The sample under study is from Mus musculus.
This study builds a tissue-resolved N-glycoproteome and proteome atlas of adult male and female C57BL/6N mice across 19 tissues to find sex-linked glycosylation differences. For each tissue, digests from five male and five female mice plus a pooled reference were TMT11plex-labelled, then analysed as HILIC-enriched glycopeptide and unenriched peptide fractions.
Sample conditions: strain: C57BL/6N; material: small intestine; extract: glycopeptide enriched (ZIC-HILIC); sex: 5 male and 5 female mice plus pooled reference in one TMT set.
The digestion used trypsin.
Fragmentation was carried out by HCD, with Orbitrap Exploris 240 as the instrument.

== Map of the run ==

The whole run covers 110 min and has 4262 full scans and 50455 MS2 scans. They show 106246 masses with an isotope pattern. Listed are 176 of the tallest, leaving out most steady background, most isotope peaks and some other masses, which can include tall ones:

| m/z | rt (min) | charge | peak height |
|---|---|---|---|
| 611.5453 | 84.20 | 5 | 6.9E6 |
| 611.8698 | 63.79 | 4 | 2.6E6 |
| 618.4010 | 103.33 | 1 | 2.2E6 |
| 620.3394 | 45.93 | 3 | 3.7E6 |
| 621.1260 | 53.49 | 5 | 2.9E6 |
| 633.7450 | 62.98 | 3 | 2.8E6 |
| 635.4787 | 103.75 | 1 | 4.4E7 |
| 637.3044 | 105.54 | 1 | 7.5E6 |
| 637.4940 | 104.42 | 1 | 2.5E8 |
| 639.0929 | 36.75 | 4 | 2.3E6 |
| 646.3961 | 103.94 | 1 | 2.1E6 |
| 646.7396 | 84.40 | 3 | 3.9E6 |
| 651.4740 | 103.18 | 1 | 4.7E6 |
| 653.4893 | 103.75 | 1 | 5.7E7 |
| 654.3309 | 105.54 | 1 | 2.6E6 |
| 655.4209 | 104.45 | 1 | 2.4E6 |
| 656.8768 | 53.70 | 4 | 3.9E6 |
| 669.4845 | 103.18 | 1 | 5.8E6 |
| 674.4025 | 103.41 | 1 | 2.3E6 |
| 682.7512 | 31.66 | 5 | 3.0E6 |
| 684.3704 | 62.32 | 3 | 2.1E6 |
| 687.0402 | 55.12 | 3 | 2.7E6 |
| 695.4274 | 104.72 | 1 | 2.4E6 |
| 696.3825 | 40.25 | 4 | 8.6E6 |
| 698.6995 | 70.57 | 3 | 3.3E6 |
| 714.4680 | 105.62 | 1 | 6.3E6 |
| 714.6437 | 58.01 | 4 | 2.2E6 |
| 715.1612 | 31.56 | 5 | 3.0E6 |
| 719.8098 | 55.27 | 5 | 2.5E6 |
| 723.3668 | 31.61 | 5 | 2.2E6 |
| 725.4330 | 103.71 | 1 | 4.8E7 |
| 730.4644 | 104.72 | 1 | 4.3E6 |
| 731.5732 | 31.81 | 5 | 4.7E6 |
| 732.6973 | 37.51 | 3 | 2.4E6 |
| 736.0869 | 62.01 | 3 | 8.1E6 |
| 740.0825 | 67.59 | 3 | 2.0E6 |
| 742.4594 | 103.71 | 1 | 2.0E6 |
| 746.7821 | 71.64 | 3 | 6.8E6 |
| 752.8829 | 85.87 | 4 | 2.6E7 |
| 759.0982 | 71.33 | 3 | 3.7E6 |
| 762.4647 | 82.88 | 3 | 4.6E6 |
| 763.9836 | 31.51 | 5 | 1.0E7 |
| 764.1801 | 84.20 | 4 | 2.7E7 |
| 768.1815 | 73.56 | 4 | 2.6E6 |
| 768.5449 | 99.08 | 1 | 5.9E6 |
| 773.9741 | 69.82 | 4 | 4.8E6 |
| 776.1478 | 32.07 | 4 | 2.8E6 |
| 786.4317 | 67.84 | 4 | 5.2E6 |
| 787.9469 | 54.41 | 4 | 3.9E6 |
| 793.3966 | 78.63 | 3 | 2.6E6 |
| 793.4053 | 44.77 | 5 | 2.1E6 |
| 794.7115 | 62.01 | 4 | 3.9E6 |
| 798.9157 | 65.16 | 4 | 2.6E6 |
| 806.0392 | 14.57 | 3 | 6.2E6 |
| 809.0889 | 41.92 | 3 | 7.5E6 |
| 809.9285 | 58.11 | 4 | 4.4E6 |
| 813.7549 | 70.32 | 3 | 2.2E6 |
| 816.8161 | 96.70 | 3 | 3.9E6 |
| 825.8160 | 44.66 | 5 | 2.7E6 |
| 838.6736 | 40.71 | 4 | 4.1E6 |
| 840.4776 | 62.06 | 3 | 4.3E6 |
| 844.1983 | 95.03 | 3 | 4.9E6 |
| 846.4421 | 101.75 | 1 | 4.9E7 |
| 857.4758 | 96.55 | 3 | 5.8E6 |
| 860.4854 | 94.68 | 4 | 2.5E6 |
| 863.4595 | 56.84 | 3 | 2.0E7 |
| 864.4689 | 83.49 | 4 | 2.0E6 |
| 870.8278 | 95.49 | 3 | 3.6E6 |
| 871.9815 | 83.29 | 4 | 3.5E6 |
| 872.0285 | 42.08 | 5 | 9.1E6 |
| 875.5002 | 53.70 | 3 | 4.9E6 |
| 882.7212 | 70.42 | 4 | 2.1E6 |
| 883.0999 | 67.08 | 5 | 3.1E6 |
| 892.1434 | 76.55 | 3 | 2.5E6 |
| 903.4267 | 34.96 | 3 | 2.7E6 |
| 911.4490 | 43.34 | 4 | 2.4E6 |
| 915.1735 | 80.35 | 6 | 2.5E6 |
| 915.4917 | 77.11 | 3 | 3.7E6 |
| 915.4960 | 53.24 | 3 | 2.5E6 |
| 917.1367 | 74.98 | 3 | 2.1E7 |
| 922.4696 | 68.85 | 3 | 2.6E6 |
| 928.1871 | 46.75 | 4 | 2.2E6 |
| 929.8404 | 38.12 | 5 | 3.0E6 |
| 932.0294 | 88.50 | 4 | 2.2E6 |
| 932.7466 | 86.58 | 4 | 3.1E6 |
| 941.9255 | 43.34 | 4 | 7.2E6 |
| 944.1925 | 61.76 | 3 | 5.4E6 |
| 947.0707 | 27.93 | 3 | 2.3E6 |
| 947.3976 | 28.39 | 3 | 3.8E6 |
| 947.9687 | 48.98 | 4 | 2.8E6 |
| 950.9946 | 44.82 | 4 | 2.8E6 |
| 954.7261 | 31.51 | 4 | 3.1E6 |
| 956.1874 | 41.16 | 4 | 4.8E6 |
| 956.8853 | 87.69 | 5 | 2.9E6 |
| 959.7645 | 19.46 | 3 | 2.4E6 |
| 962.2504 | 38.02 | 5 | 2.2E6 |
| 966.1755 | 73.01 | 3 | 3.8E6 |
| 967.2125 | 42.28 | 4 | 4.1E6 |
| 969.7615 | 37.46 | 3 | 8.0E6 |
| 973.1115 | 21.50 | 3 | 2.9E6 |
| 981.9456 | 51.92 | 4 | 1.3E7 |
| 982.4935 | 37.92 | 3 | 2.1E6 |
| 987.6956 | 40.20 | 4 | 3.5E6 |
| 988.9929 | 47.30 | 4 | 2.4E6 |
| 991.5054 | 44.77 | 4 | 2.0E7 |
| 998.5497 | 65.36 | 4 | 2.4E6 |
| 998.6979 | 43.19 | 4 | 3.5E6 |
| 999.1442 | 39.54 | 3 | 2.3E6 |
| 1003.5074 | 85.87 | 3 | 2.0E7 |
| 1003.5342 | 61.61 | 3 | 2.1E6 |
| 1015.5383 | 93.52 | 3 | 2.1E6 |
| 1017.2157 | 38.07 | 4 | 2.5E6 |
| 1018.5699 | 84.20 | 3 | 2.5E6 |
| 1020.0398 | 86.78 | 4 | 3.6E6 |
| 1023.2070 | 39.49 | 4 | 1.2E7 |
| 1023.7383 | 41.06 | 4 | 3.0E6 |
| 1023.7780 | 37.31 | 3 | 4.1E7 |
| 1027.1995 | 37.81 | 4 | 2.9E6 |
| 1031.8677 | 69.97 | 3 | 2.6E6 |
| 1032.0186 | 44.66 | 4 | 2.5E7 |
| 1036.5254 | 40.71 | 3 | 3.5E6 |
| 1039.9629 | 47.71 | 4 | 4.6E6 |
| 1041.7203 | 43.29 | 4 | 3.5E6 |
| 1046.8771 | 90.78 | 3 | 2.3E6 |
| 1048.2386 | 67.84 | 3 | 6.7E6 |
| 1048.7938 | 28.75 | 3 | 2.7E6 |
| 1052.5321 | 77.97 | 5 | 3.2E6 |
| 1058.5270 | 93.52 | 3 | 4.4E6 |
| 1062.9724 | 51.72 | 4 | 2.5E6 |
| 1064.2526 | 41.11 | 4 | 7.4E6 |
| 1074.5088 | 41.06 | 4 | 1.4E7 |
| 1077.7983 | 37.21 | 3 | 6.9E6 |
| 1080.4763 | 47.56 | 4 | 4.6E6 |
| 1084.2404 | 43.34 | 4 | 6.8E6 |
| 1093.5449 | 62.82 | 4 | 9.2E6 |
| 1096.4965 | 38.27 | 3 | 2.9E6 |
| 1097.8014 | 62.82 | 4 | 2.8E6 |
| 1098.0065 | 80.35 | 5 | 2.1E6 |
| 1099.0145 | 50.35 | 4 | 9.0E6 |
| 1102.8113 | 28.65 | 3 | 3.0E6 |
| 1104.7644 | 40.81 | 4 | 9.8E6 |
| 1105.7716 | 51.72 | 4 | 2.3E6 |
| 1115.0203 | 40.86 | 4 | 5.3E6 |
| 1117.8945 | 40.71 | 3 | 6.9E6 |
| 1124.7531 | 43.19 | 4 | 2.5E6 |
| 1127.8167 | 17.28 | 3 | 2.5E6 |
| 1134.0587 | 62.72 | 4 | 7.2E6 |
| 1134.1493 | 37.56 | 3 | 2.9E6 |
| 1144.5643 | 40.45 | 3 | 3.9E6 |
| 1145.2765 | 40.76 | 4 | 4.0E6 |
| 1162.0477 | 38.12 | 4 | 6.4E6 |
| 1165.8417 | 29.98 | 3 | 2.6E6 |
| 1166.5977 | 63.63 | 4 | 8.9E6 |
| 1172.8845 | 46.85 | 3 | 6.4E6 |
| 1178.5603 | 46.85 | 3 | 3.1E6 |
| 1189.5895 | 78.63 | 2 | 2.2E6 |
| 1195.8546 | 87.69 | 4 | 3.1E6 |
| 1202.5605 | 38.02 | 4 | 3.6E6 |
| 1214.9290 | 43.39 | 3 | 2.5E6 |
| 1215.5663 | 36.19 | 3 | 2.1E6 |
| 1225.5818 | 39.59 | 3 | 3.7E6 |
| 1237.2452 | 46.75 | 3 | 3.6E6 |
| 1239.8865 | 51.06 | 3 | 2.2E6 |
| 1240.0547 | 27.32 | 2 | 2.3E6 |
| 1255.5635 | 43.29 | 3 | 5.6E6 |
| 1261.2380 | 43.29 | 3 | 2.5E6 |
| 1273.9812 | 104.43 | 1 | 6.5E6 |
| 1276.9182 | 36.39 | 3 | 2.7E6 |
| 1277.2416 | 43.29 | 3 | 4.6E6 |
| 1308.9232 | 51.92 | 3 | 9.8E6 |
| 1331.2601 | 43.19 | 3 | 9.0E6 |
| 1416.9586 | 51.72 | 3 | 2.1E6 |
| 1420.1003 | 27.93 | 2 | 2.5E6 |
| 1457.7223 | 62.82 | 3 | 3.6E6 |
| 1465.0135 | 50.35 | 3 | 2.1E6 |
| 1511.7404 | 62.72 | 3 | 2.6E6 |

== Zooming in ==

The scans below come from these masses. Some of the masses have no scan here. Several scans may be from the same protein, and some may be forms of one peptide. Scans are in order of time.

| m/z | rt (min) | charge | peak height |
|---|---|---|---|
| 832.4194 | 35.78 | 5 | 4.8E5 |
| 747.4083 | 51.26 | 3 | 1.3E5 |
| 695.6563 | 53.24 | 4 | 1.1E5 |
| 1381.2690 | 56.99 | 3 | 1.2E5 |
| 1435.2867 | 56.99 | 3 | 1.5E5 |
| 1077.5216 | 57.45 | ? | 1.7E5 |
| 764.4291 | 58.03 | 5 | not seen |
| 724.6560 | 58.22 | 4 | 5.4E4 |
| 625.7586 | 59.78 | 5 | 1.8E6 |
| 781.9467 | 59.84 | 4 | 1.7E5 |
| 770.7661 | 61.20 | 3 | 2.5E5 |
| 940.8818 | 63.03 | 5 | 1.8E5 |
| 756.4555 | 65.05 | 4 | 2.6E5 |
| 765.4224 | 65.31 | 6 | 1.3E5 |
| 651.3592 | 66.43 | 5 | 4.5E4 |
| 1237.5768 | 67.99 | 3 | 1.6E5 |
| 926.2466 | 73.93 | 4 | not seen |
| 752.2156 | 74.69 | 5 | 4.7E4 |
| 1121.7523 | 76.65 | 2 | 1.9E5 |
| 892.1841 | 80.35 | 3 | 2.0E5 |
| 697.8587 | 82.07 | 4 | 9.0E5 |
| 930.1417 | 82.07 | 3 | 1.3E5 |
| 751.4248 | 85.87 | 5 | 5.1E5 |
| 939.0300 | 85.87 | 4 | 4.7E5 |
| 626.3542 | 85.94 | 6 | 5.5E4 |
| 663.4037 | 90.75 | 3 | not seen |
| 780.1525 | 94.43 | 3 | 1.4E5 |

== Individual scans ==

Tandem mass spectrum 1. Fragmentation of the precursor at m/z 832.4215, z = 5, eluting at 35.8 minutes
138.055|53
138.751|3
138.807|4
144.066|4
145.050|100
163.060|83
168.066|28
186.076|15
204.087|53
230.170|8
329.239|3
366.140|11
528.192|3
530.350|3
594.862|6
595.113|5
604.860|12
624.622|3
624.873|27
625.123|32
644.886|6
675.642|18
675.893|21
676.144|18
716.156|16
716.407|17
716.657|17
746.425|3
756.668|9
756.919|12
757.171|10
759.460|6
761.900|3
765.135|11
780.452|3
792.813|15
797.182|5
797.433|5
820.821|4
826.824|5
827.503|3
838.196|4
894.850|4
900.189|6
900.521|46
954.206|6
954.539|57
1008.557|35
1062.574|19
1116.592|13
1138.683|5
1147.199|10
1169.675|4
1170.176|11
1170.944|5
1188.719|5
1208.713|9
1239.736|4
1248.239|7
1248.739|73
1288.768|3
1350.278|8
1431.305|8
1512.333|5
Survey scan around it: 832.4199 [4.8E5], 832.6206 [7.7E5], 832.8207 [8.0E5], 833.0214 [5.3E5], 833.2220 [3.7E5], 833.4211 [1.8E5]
Peak identities:
329.24 b1+ +(+229.16)-V
1208.71 b6+
604.86 b6++
138.06 HexNAc fragment
144.07 HexNAc fragment
168.07 HexNAc-2H2O
186.08 HexNAc-H2O
204.09 HexNAc
366.14 HexHexNAc
528.19 Hex2HexNAc
624.87 Y1++++
675.64 Y2++++
716.16 Y3++++
756.67 Y4++++
765.14 Y0+++
797.18 Y5++++
900.52 Y2+++
954.54 Y3+++
1008.56 Y4+++
1062.57 Y5+++
1147.20 Y0++
1248.74 Y1++
1350.28 Y2++
1431.31 Y3++
1512.33 Y4++
230.17 cleaved tag
625.12 Y1++++ isotope
675.89 Y2++++ isotope
676.14 Y2++++ 2nd isotope
716.41 Y3++++ isotope
716.66 Y3++++ 2nd isotope
756.92 Y4++++ isotope
757.17 Y4++++ 2nd isotope
797.43 Y5++++ isotope
Candidate peptides:
#1 (+229.16)-VLMK(+229.16)YDTHK(+229.16)NK(+229.16) carrying about 1865 Da of N-glycan of unsettled composition 0.90
Protein: Guanylyl cyclase C (Gucy2c, Q3UWA6)

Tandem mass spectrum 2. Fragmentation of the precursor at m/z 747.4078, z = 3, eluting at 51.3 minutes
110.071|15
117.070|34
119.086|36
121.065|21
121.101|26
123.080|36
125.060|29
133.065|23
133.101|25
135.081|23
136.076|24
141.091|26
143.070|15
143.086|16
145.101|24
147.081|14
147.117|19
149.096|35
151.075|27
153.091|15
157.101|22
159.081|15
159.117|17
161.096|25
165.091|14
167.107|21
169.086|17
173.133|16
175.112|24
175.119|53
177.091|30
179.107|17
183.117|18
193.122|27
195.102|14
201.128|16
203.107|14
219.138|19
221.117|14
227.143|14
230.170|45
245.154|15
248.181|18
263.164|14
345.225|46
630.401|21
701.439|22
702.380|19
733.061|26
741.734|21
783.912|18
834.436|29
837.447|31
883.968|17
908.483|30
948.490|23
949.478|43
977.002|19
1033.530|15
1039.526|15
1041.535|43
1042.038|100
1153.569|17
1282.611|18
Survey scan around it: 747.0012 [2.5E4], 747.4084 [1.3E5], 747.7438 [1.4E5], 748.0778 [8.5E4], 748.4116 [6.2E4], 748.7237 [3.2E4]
Peak identities:
175.12 y1+ +R
345.23 y3+ +GI
837.45 y7+
908.48 y8+ +A
1039.53 y9+ +M
1153.57 y10+ +N
1282.61 y11+ +E
949.48 y17++
630.40 b4+
701.44 b5+ +A
702.38 b11++
783.91 b12++ +Y
834.44 b13++ +T
883.97 b14++ +V
948.49 b15++ +E
977.00 b16++ +G
741.73 precursor-NH3+++
136.08 imm. Y
230.17 cleaved tag
Candidate peptides:
#1 (+229.16)-LSVTATRENMAYTVEGIR 0.99
Protein: Cytochrome b-c1 complex subunit 2, mitochondrial (Uqcrc2, Q9DB77)

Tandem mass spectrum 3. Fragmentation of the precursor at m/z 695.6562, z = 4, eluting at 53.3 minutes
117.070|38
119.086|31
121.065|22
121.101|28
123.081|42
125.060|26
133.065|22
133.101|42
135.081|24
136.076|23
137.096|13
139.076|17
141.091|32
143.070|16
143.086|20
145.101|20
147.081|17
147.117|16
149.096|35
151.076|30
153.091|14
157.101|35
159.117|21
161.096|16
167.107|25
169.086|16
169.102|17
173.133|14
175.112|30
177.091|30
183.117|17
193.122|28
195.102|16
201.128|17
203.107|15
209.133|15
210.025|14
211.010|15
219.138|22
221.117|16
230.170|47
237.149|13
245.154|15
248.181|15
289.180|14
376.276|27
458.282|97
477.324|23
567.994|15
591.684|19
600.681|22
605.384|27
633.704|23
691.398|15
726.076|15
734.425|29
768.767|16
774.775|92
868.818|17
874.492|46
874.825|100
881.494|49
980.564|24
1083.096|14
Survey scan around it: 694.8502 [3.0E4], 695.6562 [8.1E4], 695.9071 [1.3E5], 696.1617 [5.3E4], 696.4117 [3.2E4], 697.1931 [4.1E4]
Peak identities:
376.28 y1+ +K(+229.16)
477.32 y2+ +T
605.38 y3+ +Q
734.43 y4+ +E
881.49 y5+ +F
980.56 y6+ +V
774.78 y16+++
458.28 b2+ +(+229.16)-LD
600.68 b12+++
633.70 b13+++ +V
691.40 precursor-NH3++++
230.17 cleaved tag
Candidate peptides:
#1 (+229.16)-LDEREAGITEK(+229.16)VVFEQTK(+229.16) 0.90
Protein: Triosephosphate isomerase (Tpi1, P17751)

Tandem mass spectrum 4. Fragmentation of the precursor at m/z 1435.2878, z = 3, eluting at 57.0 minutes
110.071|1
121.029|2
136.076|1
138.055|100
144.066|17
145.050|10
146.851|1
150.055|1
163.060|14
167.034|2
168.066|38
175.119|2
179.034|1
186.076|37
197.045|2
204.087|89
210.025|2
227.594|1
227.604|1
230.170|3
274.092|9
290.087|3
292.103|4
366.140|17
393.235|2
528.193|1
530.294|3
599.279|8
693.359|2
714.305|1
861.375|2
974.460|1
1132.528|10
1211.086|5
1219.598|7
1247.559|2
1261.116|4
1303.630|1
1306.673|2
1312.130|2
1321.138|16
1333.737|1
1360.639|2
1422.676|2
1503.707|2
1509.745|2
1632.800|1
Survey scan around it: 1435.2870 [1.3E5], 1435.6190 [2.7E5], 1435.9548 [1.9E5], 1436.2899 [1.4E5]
Peak identities:
175.12 y1+ +R
599.28 y5+
714.31 y6+ +D
861.38 y7+ +F
974.46 y8+ +L
1132.53 y10+ +GT
1247.56 y11+ +D
1360.64 y12+ +L
393.24 b1+ +(+229.16)-Y
530.29 b2+ +H
693.36 b3+ +Y
1306.67 b9+
138.06 HexNAc fragment
144.07 HexNAc fragment
168.07 HexNAc-2H2O
186.08 HexNAc-H2O
204.09 HexNAc
366.14 HexHexNAc
528.19 Hex2HexNAc
1219.60 Y0++
1321.14 Y1++
1422.68 Y2++
1503.71 Y3++
110.07 imm. H
136.08 imm. Y
230.17 cleaved tag
Candidate peptides:
#1 (+229.16)-YHYNGTLLDGTLFDSSYSR plus an N-glycan near 1865 Da; its composition is open, taking the precursor as the M+1 isotope peak 0.90
Protein: Peptidyl-prolyl cis-trans isomerase FKBP9 (Fkbp9, Q9Z247)

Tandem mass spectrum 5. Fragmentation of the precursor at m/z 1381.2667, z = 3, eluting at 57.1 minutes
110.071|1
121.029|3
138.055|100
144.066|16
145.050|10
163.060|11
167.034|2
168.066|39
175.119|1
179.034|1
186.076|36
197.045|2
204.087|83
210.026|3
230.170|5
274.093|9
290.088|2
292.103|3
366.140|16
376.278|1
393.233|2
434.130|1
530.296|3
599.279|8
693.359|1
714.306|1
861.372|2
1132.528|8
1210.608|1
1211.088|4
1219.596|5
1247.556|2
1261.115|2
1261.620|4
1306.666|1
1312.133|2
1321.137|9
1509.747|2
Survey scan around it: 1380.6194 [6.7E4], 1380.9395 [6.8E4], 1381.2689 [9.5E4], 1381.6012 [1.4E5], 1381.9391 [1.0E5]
Peak identities:
175.12 y1+ +R
599.28 y5+
714.31 y6+ +D
861.37 y7+ +F
1132.53 y10+ +GTL
1247.56 y11+ +D
393.23 b1+ +(+229.16)-Y
530.30 b2+ +H
693.36 b3+ +Y
1306.67 b9+
138.06 HexNAc fragment
144.07 HexNAc fragment
168.07 HexNAc-2H2O
186.08 HexNAc-H2O
204.09 HexNAc
366.14 HexHexNAc
1219.60 Y0++
1321.14 Y1++
110.07 imm. H
230.17 cleaved tag
Candidate peptides:
#1 (+229.16)-YHYNGTLLDGTLFDSSYSR plus an N-glycan near 1703 Da; its composition is open, taking the precursor as the M+1 isotope peak 0.90
Protein: Peptidyl-prolyl cis-trans isomerase FKBP9 (Fkbp9, Q9Z247)

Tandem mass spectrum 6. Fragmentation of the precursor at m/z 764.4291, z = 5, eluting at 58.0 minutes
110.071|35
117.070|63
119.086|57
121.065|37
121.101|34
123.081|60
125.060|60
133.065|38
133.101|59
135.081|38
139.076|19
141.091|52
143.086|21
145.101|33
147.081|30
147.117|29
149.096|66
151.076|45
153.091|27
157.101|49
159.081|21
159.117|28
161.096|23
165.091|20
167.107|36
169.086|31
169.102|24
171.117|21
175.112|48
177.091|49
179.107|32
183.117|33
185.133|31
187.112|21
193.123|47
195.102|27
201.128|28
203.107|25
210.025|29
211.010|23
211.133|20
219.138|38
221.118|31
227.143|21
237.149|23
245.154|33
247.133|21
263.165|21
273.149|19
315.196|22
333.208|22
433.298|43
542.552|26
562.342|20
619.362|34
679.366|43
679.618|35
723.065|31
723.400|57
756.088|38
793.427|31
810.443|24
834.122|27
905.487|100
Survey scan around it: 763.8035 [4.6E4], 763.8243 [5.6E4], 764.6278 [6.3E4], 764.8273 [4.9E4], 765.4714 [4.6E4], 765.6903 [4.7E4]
Peak identities:
433.30 y2+ +GK(+229.16)
562.34 y3+ +E
619.36 y4+ +G
793.43 y6+ +SS
723.07 b12+++
756.09 b13+++ +V
810.44 b14+++ +Y
834.12 b15+++ +A
905.49 b17+++ +VD
110.07 imm. H
723.40 b12+++ isotope
Candidate peptides:
#1 (+229.16)-K(+229.16)DHEK(+229.16)AEFEVHEVYAVDVLVSSGEGK(+229.16) 0.90
Protein: Proliferation-associated protein 2G4 (Pa2g4, P50580)

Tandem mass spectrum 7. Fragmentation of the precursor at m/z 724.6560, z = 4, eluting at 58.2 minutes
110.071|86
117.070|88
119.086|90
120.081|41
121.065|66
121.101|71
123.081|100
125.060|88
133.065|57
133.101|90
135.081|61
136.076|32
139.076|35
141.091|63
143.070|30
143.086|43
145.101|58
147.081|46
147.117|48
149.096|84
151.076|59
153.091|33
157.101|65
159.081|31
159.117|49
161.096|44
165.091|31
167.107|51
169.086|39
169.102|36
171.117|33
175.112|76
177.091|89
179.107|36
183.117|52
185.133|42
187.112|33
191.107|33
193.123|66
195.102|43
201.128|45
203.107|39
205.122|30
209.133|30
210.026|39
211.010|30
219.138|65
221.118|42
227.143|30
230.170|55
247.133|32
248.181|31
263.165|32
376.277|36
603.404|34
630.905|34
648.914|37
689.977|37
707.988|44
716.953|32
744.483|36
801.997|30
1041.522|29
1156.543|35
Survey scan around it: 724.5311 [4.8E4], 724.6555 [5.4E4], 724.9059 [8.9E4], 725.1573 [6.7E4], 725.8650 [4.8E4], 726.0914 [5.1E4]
Peak identities:
376.28 y1+ +K(+229.16)
603.40 y3+ +VQ
744.48 y9++
802.00 y10++ +D
1041.52 b9+
1156.54 b10+ +D
110.07 imm. H
120.08 imm. F
230.17 cleaved tag
Candidate peptides:
#1 RGFAFVTFDDHDTVDK(+229.16)IVVQK(+229.16) 0.70
#2 something unlisted 0.30
Protein: Heterogeneous nuclear ribonucleoprotein A3 (Hnrnpa3, Q8BG05), if the peptide is right

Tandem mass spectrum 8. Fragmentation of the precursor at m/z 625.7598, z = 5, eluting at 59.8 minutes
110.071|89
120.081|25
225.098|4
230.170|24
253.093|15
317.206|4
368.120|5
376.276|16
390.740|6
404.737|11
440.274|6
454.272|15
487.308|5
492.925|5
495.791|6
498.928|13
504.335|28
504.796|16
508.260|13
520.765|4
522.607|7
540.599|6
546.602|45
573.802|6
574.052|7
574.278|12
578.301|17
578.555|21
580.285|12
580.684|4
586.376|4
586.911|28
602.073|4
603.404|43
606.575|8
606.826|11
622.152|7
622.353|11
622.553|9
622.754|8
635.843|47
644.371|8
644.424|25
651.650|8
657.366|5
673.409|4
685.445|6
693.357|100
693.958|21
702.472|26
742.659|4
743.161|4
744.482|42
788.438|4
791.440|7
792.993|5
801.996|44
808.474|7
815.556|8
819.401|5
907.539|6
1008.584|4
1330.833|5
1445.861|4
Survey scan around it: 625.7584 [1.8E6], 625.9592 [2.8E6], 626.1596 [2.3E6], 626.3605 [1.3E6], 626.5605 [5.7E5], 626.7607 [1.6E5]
Peak identities:
376.28 y1+ +K(+229.16)
504.34 y2+ +Q
603.40 y3+ +V
702.47 y4+ +V
815.56 y5+ +I
586.91 y6++ +K(+229.16)
644.42 y7++ +D
693.96 y8++ +V
744.48 y9++ +T
802.00 y10++ +D
580.68 y11+++ +H
657.37 y13+++ +DD
808.47 b5+
404.74 b5++
907.54 b6+ +V
454.27 b6++
1008.58 b7+ +T
504.80 b7++
635.84 b9++ +FD
693.36 b10++ +D
508.26 b11+++ +H
819.40 b12++ +D
546.60 b12+++
580.29 b13+++ +T
651.65 b15+++ +VD
487.31 y2-NH3+
586.38 y3-NH3+
685.45 y4-NH3+
792.99 y10-H2O++
644.37 b4-NH3+
791.44 b5-NH3+
495.79 b7-H2O++
622.15 precursor-H2O^5
622.35 precursor-NH3^5
225.10 internal DH-CO
253.09 internal DH
368.12 internal DDH
673.41 internal TVDK(+229.16)
110.07 imm. H
120.08 imm. F
230.17 cleaved tag
622.55 precursor-NH3^5 isotope
622.75 precursor-NH3^5 2nd isotope
Candidate peptides:
#1 (+229.16)-RGFAFVTFDDHDTVDK(+229.16)IVVQK(+229.16) 0.99
Protein: Heterogeneous nuclear ribonucleoprotein A3 (Hnrnpa3, Q8BG05)

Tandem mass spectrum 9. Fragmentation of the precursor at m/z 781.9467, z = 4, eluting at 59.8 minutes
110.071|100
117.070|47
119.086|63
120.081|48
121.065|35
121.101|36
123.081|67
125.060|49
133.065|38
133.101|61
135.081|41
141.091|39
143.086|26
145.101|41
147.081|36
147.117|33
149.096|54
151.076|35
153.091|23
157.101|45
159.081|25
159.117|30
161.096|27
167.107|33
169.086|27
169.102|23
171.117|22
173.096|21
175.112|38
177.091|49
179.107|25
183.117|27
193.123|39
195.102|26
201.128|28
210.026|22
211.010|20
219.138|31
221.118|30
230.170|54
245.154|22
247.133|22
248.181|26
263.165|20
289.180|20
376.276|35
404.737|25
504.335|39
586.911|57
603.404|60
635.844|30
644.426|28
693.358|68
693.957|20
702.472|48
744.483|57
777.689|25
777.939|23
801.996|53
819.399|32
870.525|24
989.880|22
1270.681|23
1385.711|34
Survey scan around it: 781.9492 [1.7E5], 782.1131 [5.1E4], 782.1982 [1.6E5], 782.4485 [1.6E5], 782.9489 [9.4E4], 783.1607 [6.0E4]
Same neutral mass as scan 8, in a different charge state and at about the same time. Shared peaks include that scan's y2+, y3+, y4+, y6++, y7++, y8++, y9++ and y10++.
Peak identities:
376.28 y1+ +K(+229.16)
504.34 y2+ +Q
603.40 y3+ +V
702.47 y4+ +V
586.91 y6++ +K(+229.16)I
644.43 y7++ +D
693.96 y8++ +V
744.48 y9++ +T
802.00 y10++ +D
870.53 y11++ +H
404.74 b5++
1270.68 b9+
635.84 b9++
1385.71 b10+ +D
693.36 b10++
819.40 b12++ +HD
777.69 precursor-NH3++++
110.07 imm. H
120.08 imm. F
230.17 cleaved tag
777.94 precursor-NH3++++ isotope
Candidate peptides:
#1 (+229.16)-RGFAFVTFDDHDTVDK(+229.16)IVVQK(+229.16) 0.99
Protein: Heterogeneous nuclear ribonucleoprotein A3 (Hnrnpa3, Q8BG05)

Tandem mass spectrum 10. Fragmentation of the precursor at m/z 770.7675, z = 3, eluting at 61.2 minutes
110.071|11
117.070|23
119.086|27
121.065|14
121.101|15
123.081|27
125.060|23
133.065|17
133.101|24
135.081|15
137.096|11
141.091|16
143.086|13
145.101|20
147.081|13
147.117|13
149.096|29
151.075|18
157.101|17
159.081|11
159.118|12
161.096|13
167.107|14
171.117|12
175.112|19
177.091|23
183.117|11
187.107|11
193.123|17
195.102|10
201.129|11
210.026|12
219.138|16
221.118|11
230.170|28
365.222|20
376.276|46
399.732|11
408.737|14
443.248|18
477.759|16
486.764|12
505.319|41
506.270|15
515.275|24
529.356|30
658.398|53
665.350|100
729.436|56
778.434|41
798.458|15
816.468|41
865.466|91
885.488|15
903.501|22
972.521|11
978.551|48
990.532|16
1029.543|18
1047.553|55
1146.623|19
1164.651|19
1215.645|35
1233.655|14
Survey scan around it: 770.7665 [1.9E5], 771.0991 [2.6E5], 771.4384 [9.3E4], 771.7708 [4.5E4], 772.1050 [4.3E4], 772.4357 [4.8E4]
Peak identities:
376.28 y1+ +K(+229.16)
505.32 y2+ +E
665.35 y3+ +C(+57.02)
778.43 y4+ +L
865.47 y5+ +S
978.55 y6+ +L
1164.65 y8+ +SV
529.36 b3+ +(+229.16)-SLV
658.40 b4+ +E
729.44 b5+ +A
816.47 b6+ +S
903.50 b7+ +S
990.53 b8+ +S
1047.55 b9+ +G
1146.62 b10+ +V
1233.66 b11+ +S
798.46 b6-H2O+
885.49 b7-H2O+
972.52 b8-H2O+
1029.54 b9-H2O+
1215.65 b11-H2O+
187.11 internal VS
230.17 cleaved tag
Candidate peptides:
#1 (+229.16)-SLVEASSSGVSVLSLC(+57.02)EK(+229.16) 0.99
Protein: Proliferation-associated protein 2G4 (Pa2g4, P50580)

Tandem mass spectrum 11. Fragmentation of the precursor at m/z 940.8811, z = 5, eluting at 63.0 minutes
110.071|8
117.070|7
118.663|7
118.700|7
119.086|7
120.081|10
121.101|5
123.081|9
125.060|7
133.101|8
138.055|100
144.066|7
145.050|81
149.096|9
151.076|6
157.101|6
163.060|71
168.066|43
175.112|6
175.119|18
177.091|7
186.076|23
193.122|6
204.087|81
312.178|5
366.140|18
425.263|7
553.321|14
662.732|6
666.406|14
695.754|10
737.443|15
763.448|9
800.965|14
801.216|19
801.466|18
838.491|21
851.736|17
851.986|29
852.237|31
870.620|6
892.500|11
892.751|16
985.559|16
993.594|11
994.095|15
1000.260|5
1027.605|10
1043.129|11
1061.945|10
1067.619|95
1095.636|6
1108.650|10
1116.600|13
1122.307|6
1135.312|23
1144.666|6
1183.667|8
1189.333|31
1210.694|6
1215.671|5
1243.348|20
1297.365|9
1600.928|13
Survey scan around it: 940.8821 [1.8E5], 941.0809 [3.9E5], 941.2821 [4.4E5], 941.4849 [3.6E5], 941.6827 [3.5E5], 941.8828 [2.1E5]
Peak identities:
175.12 y1+ +R
312.18 y2+ +H
425.26 y3+ +L
553.32 y4+ +Q
666.41 y5+ +L
737.44 y6+ +A
838.49 y7+ +T
985.56 y8+ +F
1116.60 y9+ +M
1215.67 y10+ +V
870.62 b4+
138.06 HexNAc fragment
144.07 HexNAc fragment
168.07 HexNAc-2H2O
186.08 HexNAc-H2O
204.09 HexNAc
366.14 HexHexNAc
800.97 Y1++++
851.74 Y2++++
1067.62 Y1+++
1135.31 Y2+++
1189.33 Y3+++
1243.35 Y4+++
1297.37 Y5+++
1600.93 Y1++
110.07 imm. H
120.08 imm. F
801.22 Y1++++ isotope
801.47 Y1++++ 2nd isotope
851.99 Y2++++ isotope
852.24 Y2++++ 2nd isotope
Candidate peptides:
#1 (+229.16)-LVK(+229.16)APPRNYSVVVMFTALQLHR carrying about 1703 Da of N-glycan of unsettled composition 0.90
Protein: Dolichyl-diphosphooligosaccharide--protein glycosyltransferase subunit MAGT1 (Magt1, Q9CQY5)

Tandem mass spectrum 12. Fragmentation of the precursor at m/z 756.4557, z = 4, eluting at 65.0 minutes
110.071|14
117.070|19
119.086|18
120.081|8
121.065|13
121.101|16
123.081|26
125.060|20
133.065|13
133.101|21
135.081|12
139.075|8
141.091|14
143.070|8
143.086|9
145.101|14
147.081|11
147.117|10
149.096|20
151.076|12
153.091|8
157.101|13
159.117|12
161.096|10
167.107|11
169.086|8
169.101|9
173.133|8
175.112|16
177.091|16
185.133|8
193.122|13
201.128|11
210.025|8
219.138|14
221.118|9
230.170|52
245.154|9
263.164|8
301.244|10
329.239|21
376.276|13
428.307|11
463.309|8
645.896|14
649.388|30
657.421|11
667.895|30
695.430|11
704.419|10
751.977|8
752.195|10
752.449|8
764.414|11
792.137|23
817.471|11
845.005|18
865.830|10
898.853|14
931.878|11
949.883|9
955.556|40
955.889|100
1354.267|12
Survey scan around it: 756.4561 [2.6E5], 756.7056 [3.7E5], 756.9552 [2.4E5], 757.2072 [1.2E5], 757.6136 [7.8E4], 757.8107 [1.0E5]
Peak identities:
376.28 y1+ +K(+229.16)
463.31 y2+ +S
649.39 y3+ +W
764.41 y4+ +D
667.90 y7++ +NVK(+229.16)
817.47 y10++ +IAD
865.83 y16+++
898.85 y17+++ +V
329.24 b1+ +(+229.16)-V
428.31 b2+ +V
704.42 b4+ +FE
645.90 b7++ +QTK(+229.16)
695.43 b8++ +V
751.98 b9++ +I
845.01 b11++ +AD
792.14 b15+++
301.24 a1+
752.20 precursor-NH3++++
120.08 imm. F
230.17 cleaved tag
752.45 precursor-NH3++++ isotope
Candidate peptides:
#1 (+229.16)-VVFEQTK(+229.16)VIADNVK(+229.16)DWSK(+229.16) 0.99
Protein: Triosephosphate isomerase (Tpi1, P17751)

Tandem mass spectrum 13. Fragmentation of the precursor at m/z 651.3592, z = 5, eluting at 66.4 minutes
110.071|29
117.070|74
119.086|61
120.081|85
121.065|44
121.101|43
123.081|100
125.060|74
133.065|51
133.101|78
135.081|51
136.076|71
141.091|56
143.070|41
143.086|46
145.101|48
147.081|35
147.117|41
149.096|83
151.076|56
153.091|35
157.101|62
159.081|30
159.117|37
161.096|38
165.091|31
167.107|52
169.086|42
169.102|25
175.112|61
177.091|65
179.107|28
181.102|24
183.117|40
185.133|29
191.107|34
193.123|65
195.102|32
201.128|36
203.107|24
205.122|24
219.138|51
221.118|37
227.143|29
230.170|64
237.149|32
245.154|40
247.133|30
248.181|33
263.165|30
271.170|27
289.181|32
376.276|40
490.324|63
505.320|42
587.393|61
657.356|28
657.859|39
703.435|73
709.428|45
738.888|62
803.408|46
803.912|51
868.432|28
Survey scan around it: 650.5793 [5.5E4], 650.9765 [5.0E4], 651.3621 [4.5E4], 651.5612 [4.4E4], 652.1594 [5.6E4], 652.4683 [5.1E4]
Peak identities:
376.28 y1+ +K(+229.16)
505.32 y2+ +E
657.36 y8++
738.89 y9++ +Y
803.41 y10++ +E
490.32 b2+ +(+229.16)-IF
703.44 b5+ +VGG
587.39 b7++ +IK(+229.16)
709.43 b9++ +ED
120.08 imm. F
136.08 imm. Y
230.17 cleaved tag
657.86 y8++ isotope
803.91 y10++ isotope
Candidate peptides:
#1 (+229.16)-IFVGGIK(+229.16)EDTEEYNLRDYFEK(+229.16) 0.90
Protein: Heterogeneous nuclear ribonucleoprotein A3 (Hnrnpa3, Q8BG05)

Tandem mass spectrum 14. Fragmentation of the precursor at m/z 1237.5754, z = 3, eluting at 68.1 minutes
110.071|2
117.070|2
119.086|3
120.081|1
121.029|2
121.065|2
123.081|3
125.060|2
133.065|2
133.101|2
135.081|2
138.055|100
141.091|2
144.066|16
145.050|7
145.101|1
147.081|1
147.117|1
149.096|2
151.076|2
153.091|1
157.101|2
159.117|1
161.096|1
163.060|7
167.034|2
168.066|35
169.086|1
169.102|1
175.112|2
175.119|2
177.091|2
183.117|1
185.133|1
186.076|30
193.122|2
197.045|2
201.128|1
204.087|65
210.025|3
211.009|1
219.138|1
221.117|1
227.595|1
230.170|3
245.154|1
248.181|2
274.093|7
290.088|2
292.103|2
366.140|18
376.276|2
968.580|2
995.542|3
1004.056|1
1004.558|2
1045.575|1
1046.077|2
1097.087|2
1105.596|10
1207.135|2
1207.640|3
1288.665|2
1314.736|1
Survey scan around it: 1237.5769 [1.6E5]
Peak identities: none
Candidate peptides: unknown

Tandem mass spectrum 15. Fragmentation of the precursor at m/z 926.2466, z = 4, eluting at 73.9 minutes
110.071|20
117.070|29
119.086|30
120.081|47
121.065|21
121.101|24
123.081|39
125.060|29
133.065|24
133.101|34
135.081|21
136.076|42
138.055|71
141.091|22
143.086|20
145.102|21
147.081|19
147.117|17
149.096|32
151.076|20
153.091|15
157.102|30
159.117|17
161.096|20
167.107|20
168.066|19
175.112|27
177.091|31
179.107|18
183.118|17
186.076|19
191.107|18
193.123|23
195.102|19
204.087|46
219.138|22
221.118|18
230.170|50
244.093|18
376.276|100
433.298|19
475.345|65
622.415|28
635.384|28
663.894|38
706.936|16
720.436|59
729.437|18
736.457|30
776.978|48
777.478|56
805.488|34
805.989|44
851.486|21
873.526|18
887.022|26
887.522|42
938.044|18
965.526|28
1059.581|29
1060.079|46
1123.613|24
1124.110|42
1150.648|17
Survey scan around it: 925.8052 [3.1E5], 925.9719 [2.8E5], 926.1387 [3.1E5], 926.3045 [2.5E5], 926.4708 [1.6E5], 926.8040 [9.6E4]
Peak identities:
376.28 y1+ +K(+229.16)
433.30 y2+ +G
729.44 b5+
230.17 cleaved tag
Candidate peptides:
#1 (+229.16)-SLVEASSSGVSVLSLC(+57.02)EK(+229.16)GDAMIMEETGK(+229.16) 0.60
#2 something unlisted 0.40
Protein: Proliferation-associated protein 2G4 (Pa2g4, P50580), if the peptide is right

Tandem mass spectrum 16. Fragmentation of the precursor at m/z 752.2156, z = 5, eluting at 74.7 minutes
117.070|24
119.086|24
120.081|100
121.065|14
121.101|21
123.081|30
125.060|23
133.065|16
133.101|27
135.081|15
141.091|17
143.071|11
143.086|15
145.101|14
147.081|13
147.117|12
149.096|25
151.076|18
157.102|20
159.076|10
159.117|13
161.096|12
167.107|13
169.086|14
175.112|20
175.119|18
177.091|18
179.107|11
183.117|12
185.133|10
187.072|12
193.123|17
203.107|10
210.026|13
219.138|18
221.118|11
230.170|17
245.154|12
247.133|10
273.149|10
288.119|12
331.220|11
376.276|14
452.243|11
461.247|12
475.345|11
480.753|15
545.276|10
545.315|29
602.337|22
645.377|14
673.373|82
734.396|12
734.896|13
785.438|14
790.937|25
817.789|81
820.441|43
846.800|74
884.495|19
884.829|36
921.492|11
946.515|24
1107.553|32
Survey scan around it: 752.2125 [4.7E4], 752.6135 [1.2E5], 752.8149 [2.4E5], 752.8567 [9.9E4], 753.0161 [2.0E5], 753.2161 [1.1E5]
Peak identities:
175.12 y1+ +R
331.22 y2+ +R
734.40 y13++
790.94 y14++ +L
785.44 y19+++
817.79 y20+++ +P
846.80 y21+++ +S
884.50 y22+++ +I
946.52 y24+++ +GE
288.12 internal TGE
120.08 imm. F
230.17 cleaved tag
734.90 y13++ isotope
884.83 y22+++ isotope
Candidate peptides:
#1 (+229.16)-VTNGAFTGEISPGMIK(+229.16)DLGATWVVLGHSERR 0.90
Protein: Triosephosphate isomerase (Tpi1, P17751)

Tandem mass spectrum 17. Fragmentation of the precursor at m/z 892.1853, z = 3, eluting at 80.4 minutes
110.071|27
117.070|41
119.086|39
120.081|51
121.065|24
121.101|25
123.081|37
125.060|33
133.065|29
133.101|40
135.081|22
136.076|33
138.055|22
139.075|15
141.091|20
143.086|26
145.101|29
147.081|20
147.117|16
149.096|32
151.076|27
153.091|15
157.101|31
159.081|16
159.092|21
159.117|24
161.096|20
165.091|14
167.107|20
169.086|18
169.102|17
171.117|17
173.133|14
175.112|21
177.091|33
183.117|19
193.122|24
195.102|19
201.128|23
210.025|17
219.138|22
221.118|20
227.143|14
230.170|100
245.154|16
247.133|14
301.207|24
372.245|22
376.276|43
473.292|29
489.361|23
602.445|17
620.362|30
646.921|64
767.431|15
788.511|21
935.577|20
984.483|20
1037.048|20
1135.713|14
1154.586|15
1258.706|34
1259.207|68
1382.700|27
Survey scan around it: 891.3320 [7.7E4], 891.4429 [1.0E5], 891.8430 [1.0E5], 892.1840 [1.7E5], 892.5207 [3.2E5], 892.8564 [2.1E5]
Peak identities:
376.28 y1+ +K(+229.16)
489.36 y2+ +L
602.45 y3+ +I
788.51 y5+ +GE
935.58 y6+ +F
646.92 y7++ +K(+229.16)
301.21 b1+ +(+229.16)-A
372.25 b2+ +A
473.29 b3+ +T
620.36 b4+ +F
767.43 b5+ +F
984.48 b7+ +GC(+57.02)
1154.59 b9+ +IG
1382.70 b11+ +ID
1037.05 b15++
120.08 imm. F
230.17 cleaved tag
Candidate peptides:
#1 (+229.16)-AATFFGC(+57.02)IGIDK(+229.16)FGEILK(+229.16) 0.99
Protein: Adenosine kinase (Adk, P55264)

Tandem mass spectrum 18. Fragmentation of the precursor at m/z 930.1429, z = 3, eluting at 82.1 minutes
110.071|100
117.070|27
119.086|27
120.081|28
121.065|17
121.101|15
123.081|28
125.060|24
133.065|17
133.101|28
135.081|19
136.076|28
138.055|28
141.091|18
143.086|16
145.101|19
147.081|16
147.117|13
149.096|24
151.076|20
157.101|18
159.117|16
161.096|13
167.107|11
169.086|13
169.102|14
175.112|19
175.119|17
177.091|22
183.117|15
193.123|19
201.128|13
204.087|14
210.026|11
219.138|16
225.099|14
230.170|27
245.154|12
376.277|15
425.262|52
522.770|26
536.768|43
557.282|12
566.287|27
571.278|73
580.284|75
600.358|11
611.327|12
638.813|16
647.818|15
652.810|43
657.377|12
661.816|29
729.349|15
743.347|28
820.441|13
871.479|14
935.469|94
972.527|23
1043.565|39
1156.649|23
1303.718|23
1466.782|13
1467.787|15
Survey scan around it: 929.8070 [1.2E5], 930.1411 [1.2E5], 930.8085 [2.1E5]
Peak identities:
175.12 y1+ +R
425.26 y3+ +HI
611.33 y5+ +AD
871.48 y7+ +FI
972.53 y8+ +T
1043.57 y9+ +A
1156.65 y10+ +I
1303.72 y11+ +F
1466.78 y12+ +Y
600.36 b3+ +(+229.16)-LQE
657.38 b4+ +G
820.44 b5+ +Y
935.47 b6+ +D
536.77 b7++ +H
580.28 b8++ +S
661.82 b9++ +Y
743.35 b10++ +Y
571.28 b8-H2O++
652.81 b9-H2O++
225.10 internal HS
110.07 imm. H
120.08 imm. F
136.08 imm. Y
230.17 cleaved tag
1467.79 y12+ isotope
Candidate peptides:
#1 (+229.16)-LQEGYDHSYYFIATFIADHIR 0.99
Protein: S-formylglutathione hydrolase (Esd, Q9R0P3)

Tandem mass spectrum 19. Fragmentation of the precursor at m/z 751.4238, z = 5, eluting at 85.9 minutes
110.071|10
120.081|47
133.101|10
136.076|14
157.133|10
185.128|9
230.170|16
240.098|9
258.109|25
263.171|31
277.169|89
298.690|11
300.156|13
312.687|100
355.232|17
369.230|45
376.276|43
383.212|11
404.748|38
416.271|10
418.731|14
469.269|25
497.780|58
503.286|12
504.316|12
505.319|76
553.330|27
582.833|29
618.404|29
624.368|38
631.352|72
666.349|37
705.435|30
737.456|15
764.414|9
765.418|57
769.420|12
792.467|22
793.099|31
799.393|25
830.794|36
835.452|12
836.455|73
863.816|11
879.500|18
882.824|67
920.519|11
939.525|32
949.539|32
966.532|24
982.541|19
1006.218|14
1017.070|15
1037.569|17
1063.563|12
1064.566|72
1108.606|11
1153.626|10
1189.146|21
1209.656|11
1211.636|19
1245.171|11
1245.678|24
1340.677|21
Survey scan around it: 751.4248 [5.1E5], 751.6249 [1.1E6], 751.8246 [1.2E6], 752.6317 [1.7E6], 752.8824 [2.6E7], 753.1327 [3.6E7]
Peak identities:
376.28 y1+ +K(+229.16)
505.32 y2+ +E
631.35 y9++
1017.07 y14++
1153.63 y16++ +C(+57.02)I
769.42 y16+++
1189.15 y17++ +A
793.10 y17+++
1245.68 y18++ +I
830.79 y18+++
863.82 y19+++ +V
882.82 y20+++ +G
920.52 y21+++ +L
939.53 y22+++ +G
982.54 y23+++ +E
1006.22 y24+++ +A
416.27 b2+ +(+229.16)-VS
553.33 b3+ +H
277.17 b3++
624.37 b4+ +A
312.69 b4++
737.46 b5+ +L
369.23 b5++
404.75 b6++ +A
469.27 b7++ +E
497.78 b8++ +G
582.83 b10++ +LG
157.13 internal AL-CO
185.13 internal AL
240.10 internal AEG-H2O
258.11 internal AEG
300.16 internal EGL
110.07 imm. H
230.17 cleaved tag
Candidate peptides:
#1 (+229.16)-VSHALAEGLGVIAC(+57.02)IGEK(+229.16)LDEREAGITEK(+229.16) 0.98
Protein: Triosephosphate isomerase (Tpi1, P17751)

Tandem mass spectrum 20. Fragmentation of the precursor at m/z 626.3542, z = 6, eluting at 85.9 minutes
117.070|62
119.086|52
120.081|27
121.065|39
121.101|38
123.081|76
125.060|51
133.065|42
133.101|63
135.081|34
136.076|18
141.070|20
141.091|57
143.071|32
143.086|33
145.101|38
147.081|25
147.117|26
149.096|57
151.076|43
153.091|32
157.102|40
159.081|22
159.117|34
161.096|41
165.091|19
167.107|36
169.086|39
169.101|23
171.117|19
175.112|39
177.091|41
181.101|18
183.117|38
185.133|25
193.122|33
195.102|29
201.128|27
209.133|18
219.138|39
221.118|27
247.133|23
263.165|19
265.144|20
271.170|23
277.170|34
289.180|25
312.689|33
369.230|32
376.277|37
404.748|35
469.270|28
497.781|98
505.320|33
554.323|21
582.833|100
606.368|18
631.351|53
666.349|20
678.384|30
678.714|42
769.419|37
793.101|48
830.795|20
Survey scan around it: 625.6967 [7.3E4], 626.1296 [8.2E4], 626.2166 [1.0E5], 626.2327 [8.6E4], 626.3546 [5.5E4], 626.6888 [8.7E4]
The same neutral mass as scan 19, at another charge and at about the same time. The peaks in common include scan 19's b8++, b10++, y1+, y2+, y9++, y16+++, y17+++ and y18+++.
Peak identities:
376.28 y1+ +K(+229.16)
505.32 y2+ +E
606.37 y3+ +T
631.35 y9++
678.38 y14+++
769.42 y16+++ +C(+57.02)I
793.10 y17+++ +A
830.80 y18+++ +I
277.17 b3++ +(+229.16)-VSH
312.69 b4++ +A
369.23 b5++ +L
404.75 b6++ +A
469.27 b7++ +E
497.78 b8++ +G
554.32 b9++ +L
582.83 b10++ +G
678.71 y14+++ isotope
Candidate peptides:
#1 (+229.16)-VSHALAEGLGVIAC(+57.02)IGEK(+229.16)LDEREAGITEK(+229.16) 0.99
Protein: Triosephosphate isomerase (Tpi1, P17751)

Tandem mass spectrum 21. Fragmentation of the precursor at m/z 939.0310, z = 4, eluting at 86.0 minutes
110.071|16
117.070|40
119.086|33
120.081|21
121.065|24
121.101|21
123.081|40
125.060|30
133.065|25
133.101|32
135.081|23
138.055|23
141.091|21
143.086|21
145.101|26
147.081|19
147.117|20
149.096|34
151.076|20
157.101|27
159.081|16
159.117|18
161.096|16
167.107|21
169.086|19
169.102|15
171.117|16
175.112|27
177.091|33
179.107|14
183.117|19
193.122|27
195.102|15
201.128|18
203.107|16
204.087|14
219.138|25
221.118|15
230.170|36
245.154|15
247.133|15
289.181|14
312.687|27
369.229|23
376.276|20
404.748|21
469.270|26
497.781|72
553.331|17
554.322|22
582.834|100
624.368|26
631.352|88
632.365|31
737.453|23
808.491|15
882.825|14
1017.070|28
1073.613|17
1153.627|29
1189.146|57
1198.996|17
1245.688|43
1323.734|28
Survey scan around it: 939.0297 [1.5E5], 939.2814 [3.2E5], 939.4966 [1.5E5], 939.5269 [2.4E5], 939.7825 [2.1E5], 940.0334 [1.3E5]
Same neutral mass as scan 19, in a different charge state and at about the same time. The peaks in common include scan 19's b10++, y1+, y9++, y14++, y16++, y17++, y18++ and y20+++.
Peak identities:
376.28 y1+ +K(+229.16)
631.35 y9++
1017.07 y14++
1073.61 y15++ +I
1153.63 y16++ +C(+57.02)
1189.15 y17++ +A
1245.69 y18++ +I
1323.73 y20++ +GV
882.83 y20+++
553.33 b3+ +(+229.16)-VSH
624.37 b4+ +A
312.69 b4++
737.45 b5+ +L
369.23 b5++
808.49 b6+ +A
404.75 b6++
469.27 b7++ +E
497.78 b8++ +G
554.32 b9++ +L
582.83 b10++ +G
632.37 b11++ +V
110.07 imm. H
230.17 cleaved tag
Candidate peptides:
#1 (+229.16)-VSHALAEGLGVIAC(+57.02)IGEK(+229.16)LDEREAGITEK(+229.16) 0.99
Protein: Triosephosphate isomerase (Tpi1, P17751)

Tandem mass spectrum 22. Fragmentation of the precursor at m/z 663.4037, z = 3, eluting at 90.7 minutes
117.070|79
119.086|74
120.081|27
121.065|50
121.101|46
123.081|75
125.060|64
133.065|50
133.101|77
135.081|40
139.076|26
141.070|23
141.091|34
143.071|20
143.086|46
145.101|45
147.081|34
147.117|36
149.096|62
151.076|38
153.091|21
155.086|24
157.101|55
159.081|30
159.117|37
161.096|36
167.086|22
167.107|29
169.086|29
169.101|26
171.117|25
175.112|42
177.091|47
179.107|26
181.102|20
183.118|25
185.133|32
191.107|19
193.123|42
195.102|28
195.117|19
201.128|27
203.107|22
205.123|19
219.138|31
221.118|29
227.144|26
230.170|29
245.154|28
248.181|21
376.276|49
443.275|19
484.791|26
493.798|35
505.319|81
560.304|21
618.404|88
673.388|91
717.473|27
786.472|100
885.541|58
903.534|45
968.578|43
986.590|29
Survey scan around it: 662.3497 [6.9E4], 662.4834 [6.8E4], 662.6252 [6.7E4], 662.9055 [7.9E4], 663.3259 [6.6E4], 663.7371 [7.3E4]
Peak identities:
376.28 y1+ +K(+229.16)
505.32 y2+ +E
618.40 y3+ +L
717.47 y4+ +V
903.53 y6+ +GE
560.30 b3+ +(+229.16)-WSG
673.39 b4+ +L
786.47 b5+ +L
885.54 b6+ +V
986.59 b7+ +T
968.58 b7-H2O+
230.17 cleaved tag
Candidate peptides:
#1 (+229.16)-WSGLLVTVGEVLEK(+229.16) 0.99
Protein: Protein PRRC1 (Prrc1, Q3UPH1)

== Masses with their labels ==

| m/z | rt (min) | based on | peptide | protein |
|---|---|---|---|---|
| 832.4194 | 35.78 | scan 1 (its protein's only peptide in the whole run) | (+229.16)-VLMK(+229.16)YDTHK(+229.16)NK(+229.16) plus an N-glycan near 1865 Da; its composition is open | Gucy2c (rests on one peptide) |
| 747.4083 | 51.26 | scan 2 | (+229.16)-LSVTATRENMAYTVEGIR | Uqcrc2 |
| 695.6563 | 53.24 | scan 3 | (+229.16)-LDEREAGITEK(+229.16)VVFEQTK(+229.16) | Tpi1 |
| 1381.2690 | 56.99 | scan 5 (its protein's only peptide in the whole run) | (+229.16)-YHYNGTLLDGTLFDSSYSR with an N-glycan of about 1703 Da, composition not settled, taking the precursor as the M+1 isotope peak | Fkbp9 (rests on one peptide) |
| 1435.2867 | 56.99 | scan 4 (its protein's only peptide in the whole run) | (+229.16)-YHYNGTLLDGTLFDSSYSR carrying about 1865 Da of N-glycan of unsettled composition, taking the precursor as the M+1 isotope peak | Fkbp9 (rests on one peptide) |
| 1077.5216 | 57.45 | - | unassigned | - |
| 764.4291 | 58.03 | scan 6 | (+229.16)-K(+229.16)DHEK(+229.16)AEFEVHEVYAVDVLVSSGEGK(+229.16) | Pa2g4 |
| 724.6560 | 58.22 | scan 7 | RGFAFVTFDDHDTVDK(+229.16)IVVQK(+229.16) (uncertain) | Hnrnpa3, if the peptide is right |
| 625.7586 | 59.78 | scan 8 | (+229.16)-RGFAFVTFDDHDTVDK(+229.16)IVVQK(+229.16) | Hnrnpa3 |
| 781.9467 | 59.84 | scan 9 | (+229.16)-RGFAFVTFDDHDTVDK(+229.16)IVVQK(+229.16) | Hnrnpa3 |
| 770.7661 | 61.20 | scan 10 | (+229.16)-SLVEASSSGVSVLSLC(+57.02)EK(+229.16) | Pa2g4 |
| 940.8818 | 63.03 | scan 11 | (+229.16)-LVK(+229.16)APPRNYSVVVMFTALQLHR carrying about 1703 Da of N-glycan of unsettled composition | Magt1 |
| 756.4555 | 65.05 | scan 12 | (+229.16)-VVFEQTK(+229.16)VIADNVK(+229.16)DWSK(+229.16) | Tpi1 |
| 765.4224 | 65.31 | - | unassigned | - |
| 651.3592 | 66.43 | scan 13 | (+229.16)-IFVGGIK(+229.16)EDTEEYNLRDYFEK(+229.16) | Hnrnpa3 |
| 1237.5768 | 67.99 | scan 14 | unassigned | - |
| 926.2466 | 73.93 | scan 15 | (+229.16)-SLVEASSSGVSVLSLC(+57.02)EK(+229.16)GDAMIMEETGK(+229.16) (uncertain) | Pa2g4, if the peptide is right |
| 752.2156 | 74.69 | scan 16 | (+229.16)-VTNGAFTGEISPGMIK(+229.16)DLGATWVVLGHSERR | Tpi1 |
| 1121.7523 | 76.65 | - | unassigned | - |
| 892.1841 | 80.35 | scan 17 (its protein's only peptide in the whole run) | (+229.16)-AATFFGC(+57.02)IGIDK(+229.16)FGEILK(+229.16) | Adk (rests on one peptide) |
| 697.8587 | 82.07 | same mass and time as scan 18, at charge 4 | (+229.16)-LQEGYDHSYYFIATFIADHIR | Esd |
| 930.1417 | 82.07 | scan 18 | (+229.16)-LQEGYDHSYYFIATFIADHIR | Esd |
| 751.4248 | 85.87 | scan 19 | (+229.16)-VSHALAEGLGVIAC(+57.02)IGEK(+229.16)LDEREAGITEK(+229.16) | Tpi1 |
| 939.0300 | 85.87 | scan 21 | (+229.16)-VSHALAEGLGVIAC(+57.02)IGEK(+229.16)LDEREAGITEK(+229.16) | Tpi1 |
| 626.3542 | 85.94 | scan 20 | (+229.16)-VSHALAEGLGVIAC(+57.02)IGEK(+229.16)LDEREAGITEK(+229.16) | Tpi1 |
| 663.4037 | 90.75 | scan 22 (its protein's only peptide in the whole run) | (+229.16)-WSGLLVTVGEVLEK(+229.16) | Prrc1 (rests on one peptide) |
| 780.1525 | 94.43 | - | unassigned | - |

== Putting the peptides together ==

- Scans 3, 12, 16, 19, 20 and 21: 4 peptides of Triosephosphate isomerase (Tpi1, P17751). These scans cover residues 70-100 and 114-160 of its 249 residues.
- Scans 6 and 10: 2 peptides of Proliferation-associated protein 2G4 (Pa2g4, P50580). These scans cover residues 34-51 and 211-236 of its 394 residues. Scan 15 may belong here too.
- Scans 8, 9 and 13: 2 peptides of Heterogeneous nuclear ribonucleoprotein A3 (Hnrnpa3, Q8BG05). These scans cover residues 128-148 and 167-187 of its 379 residues. Scan 7 may belong here too.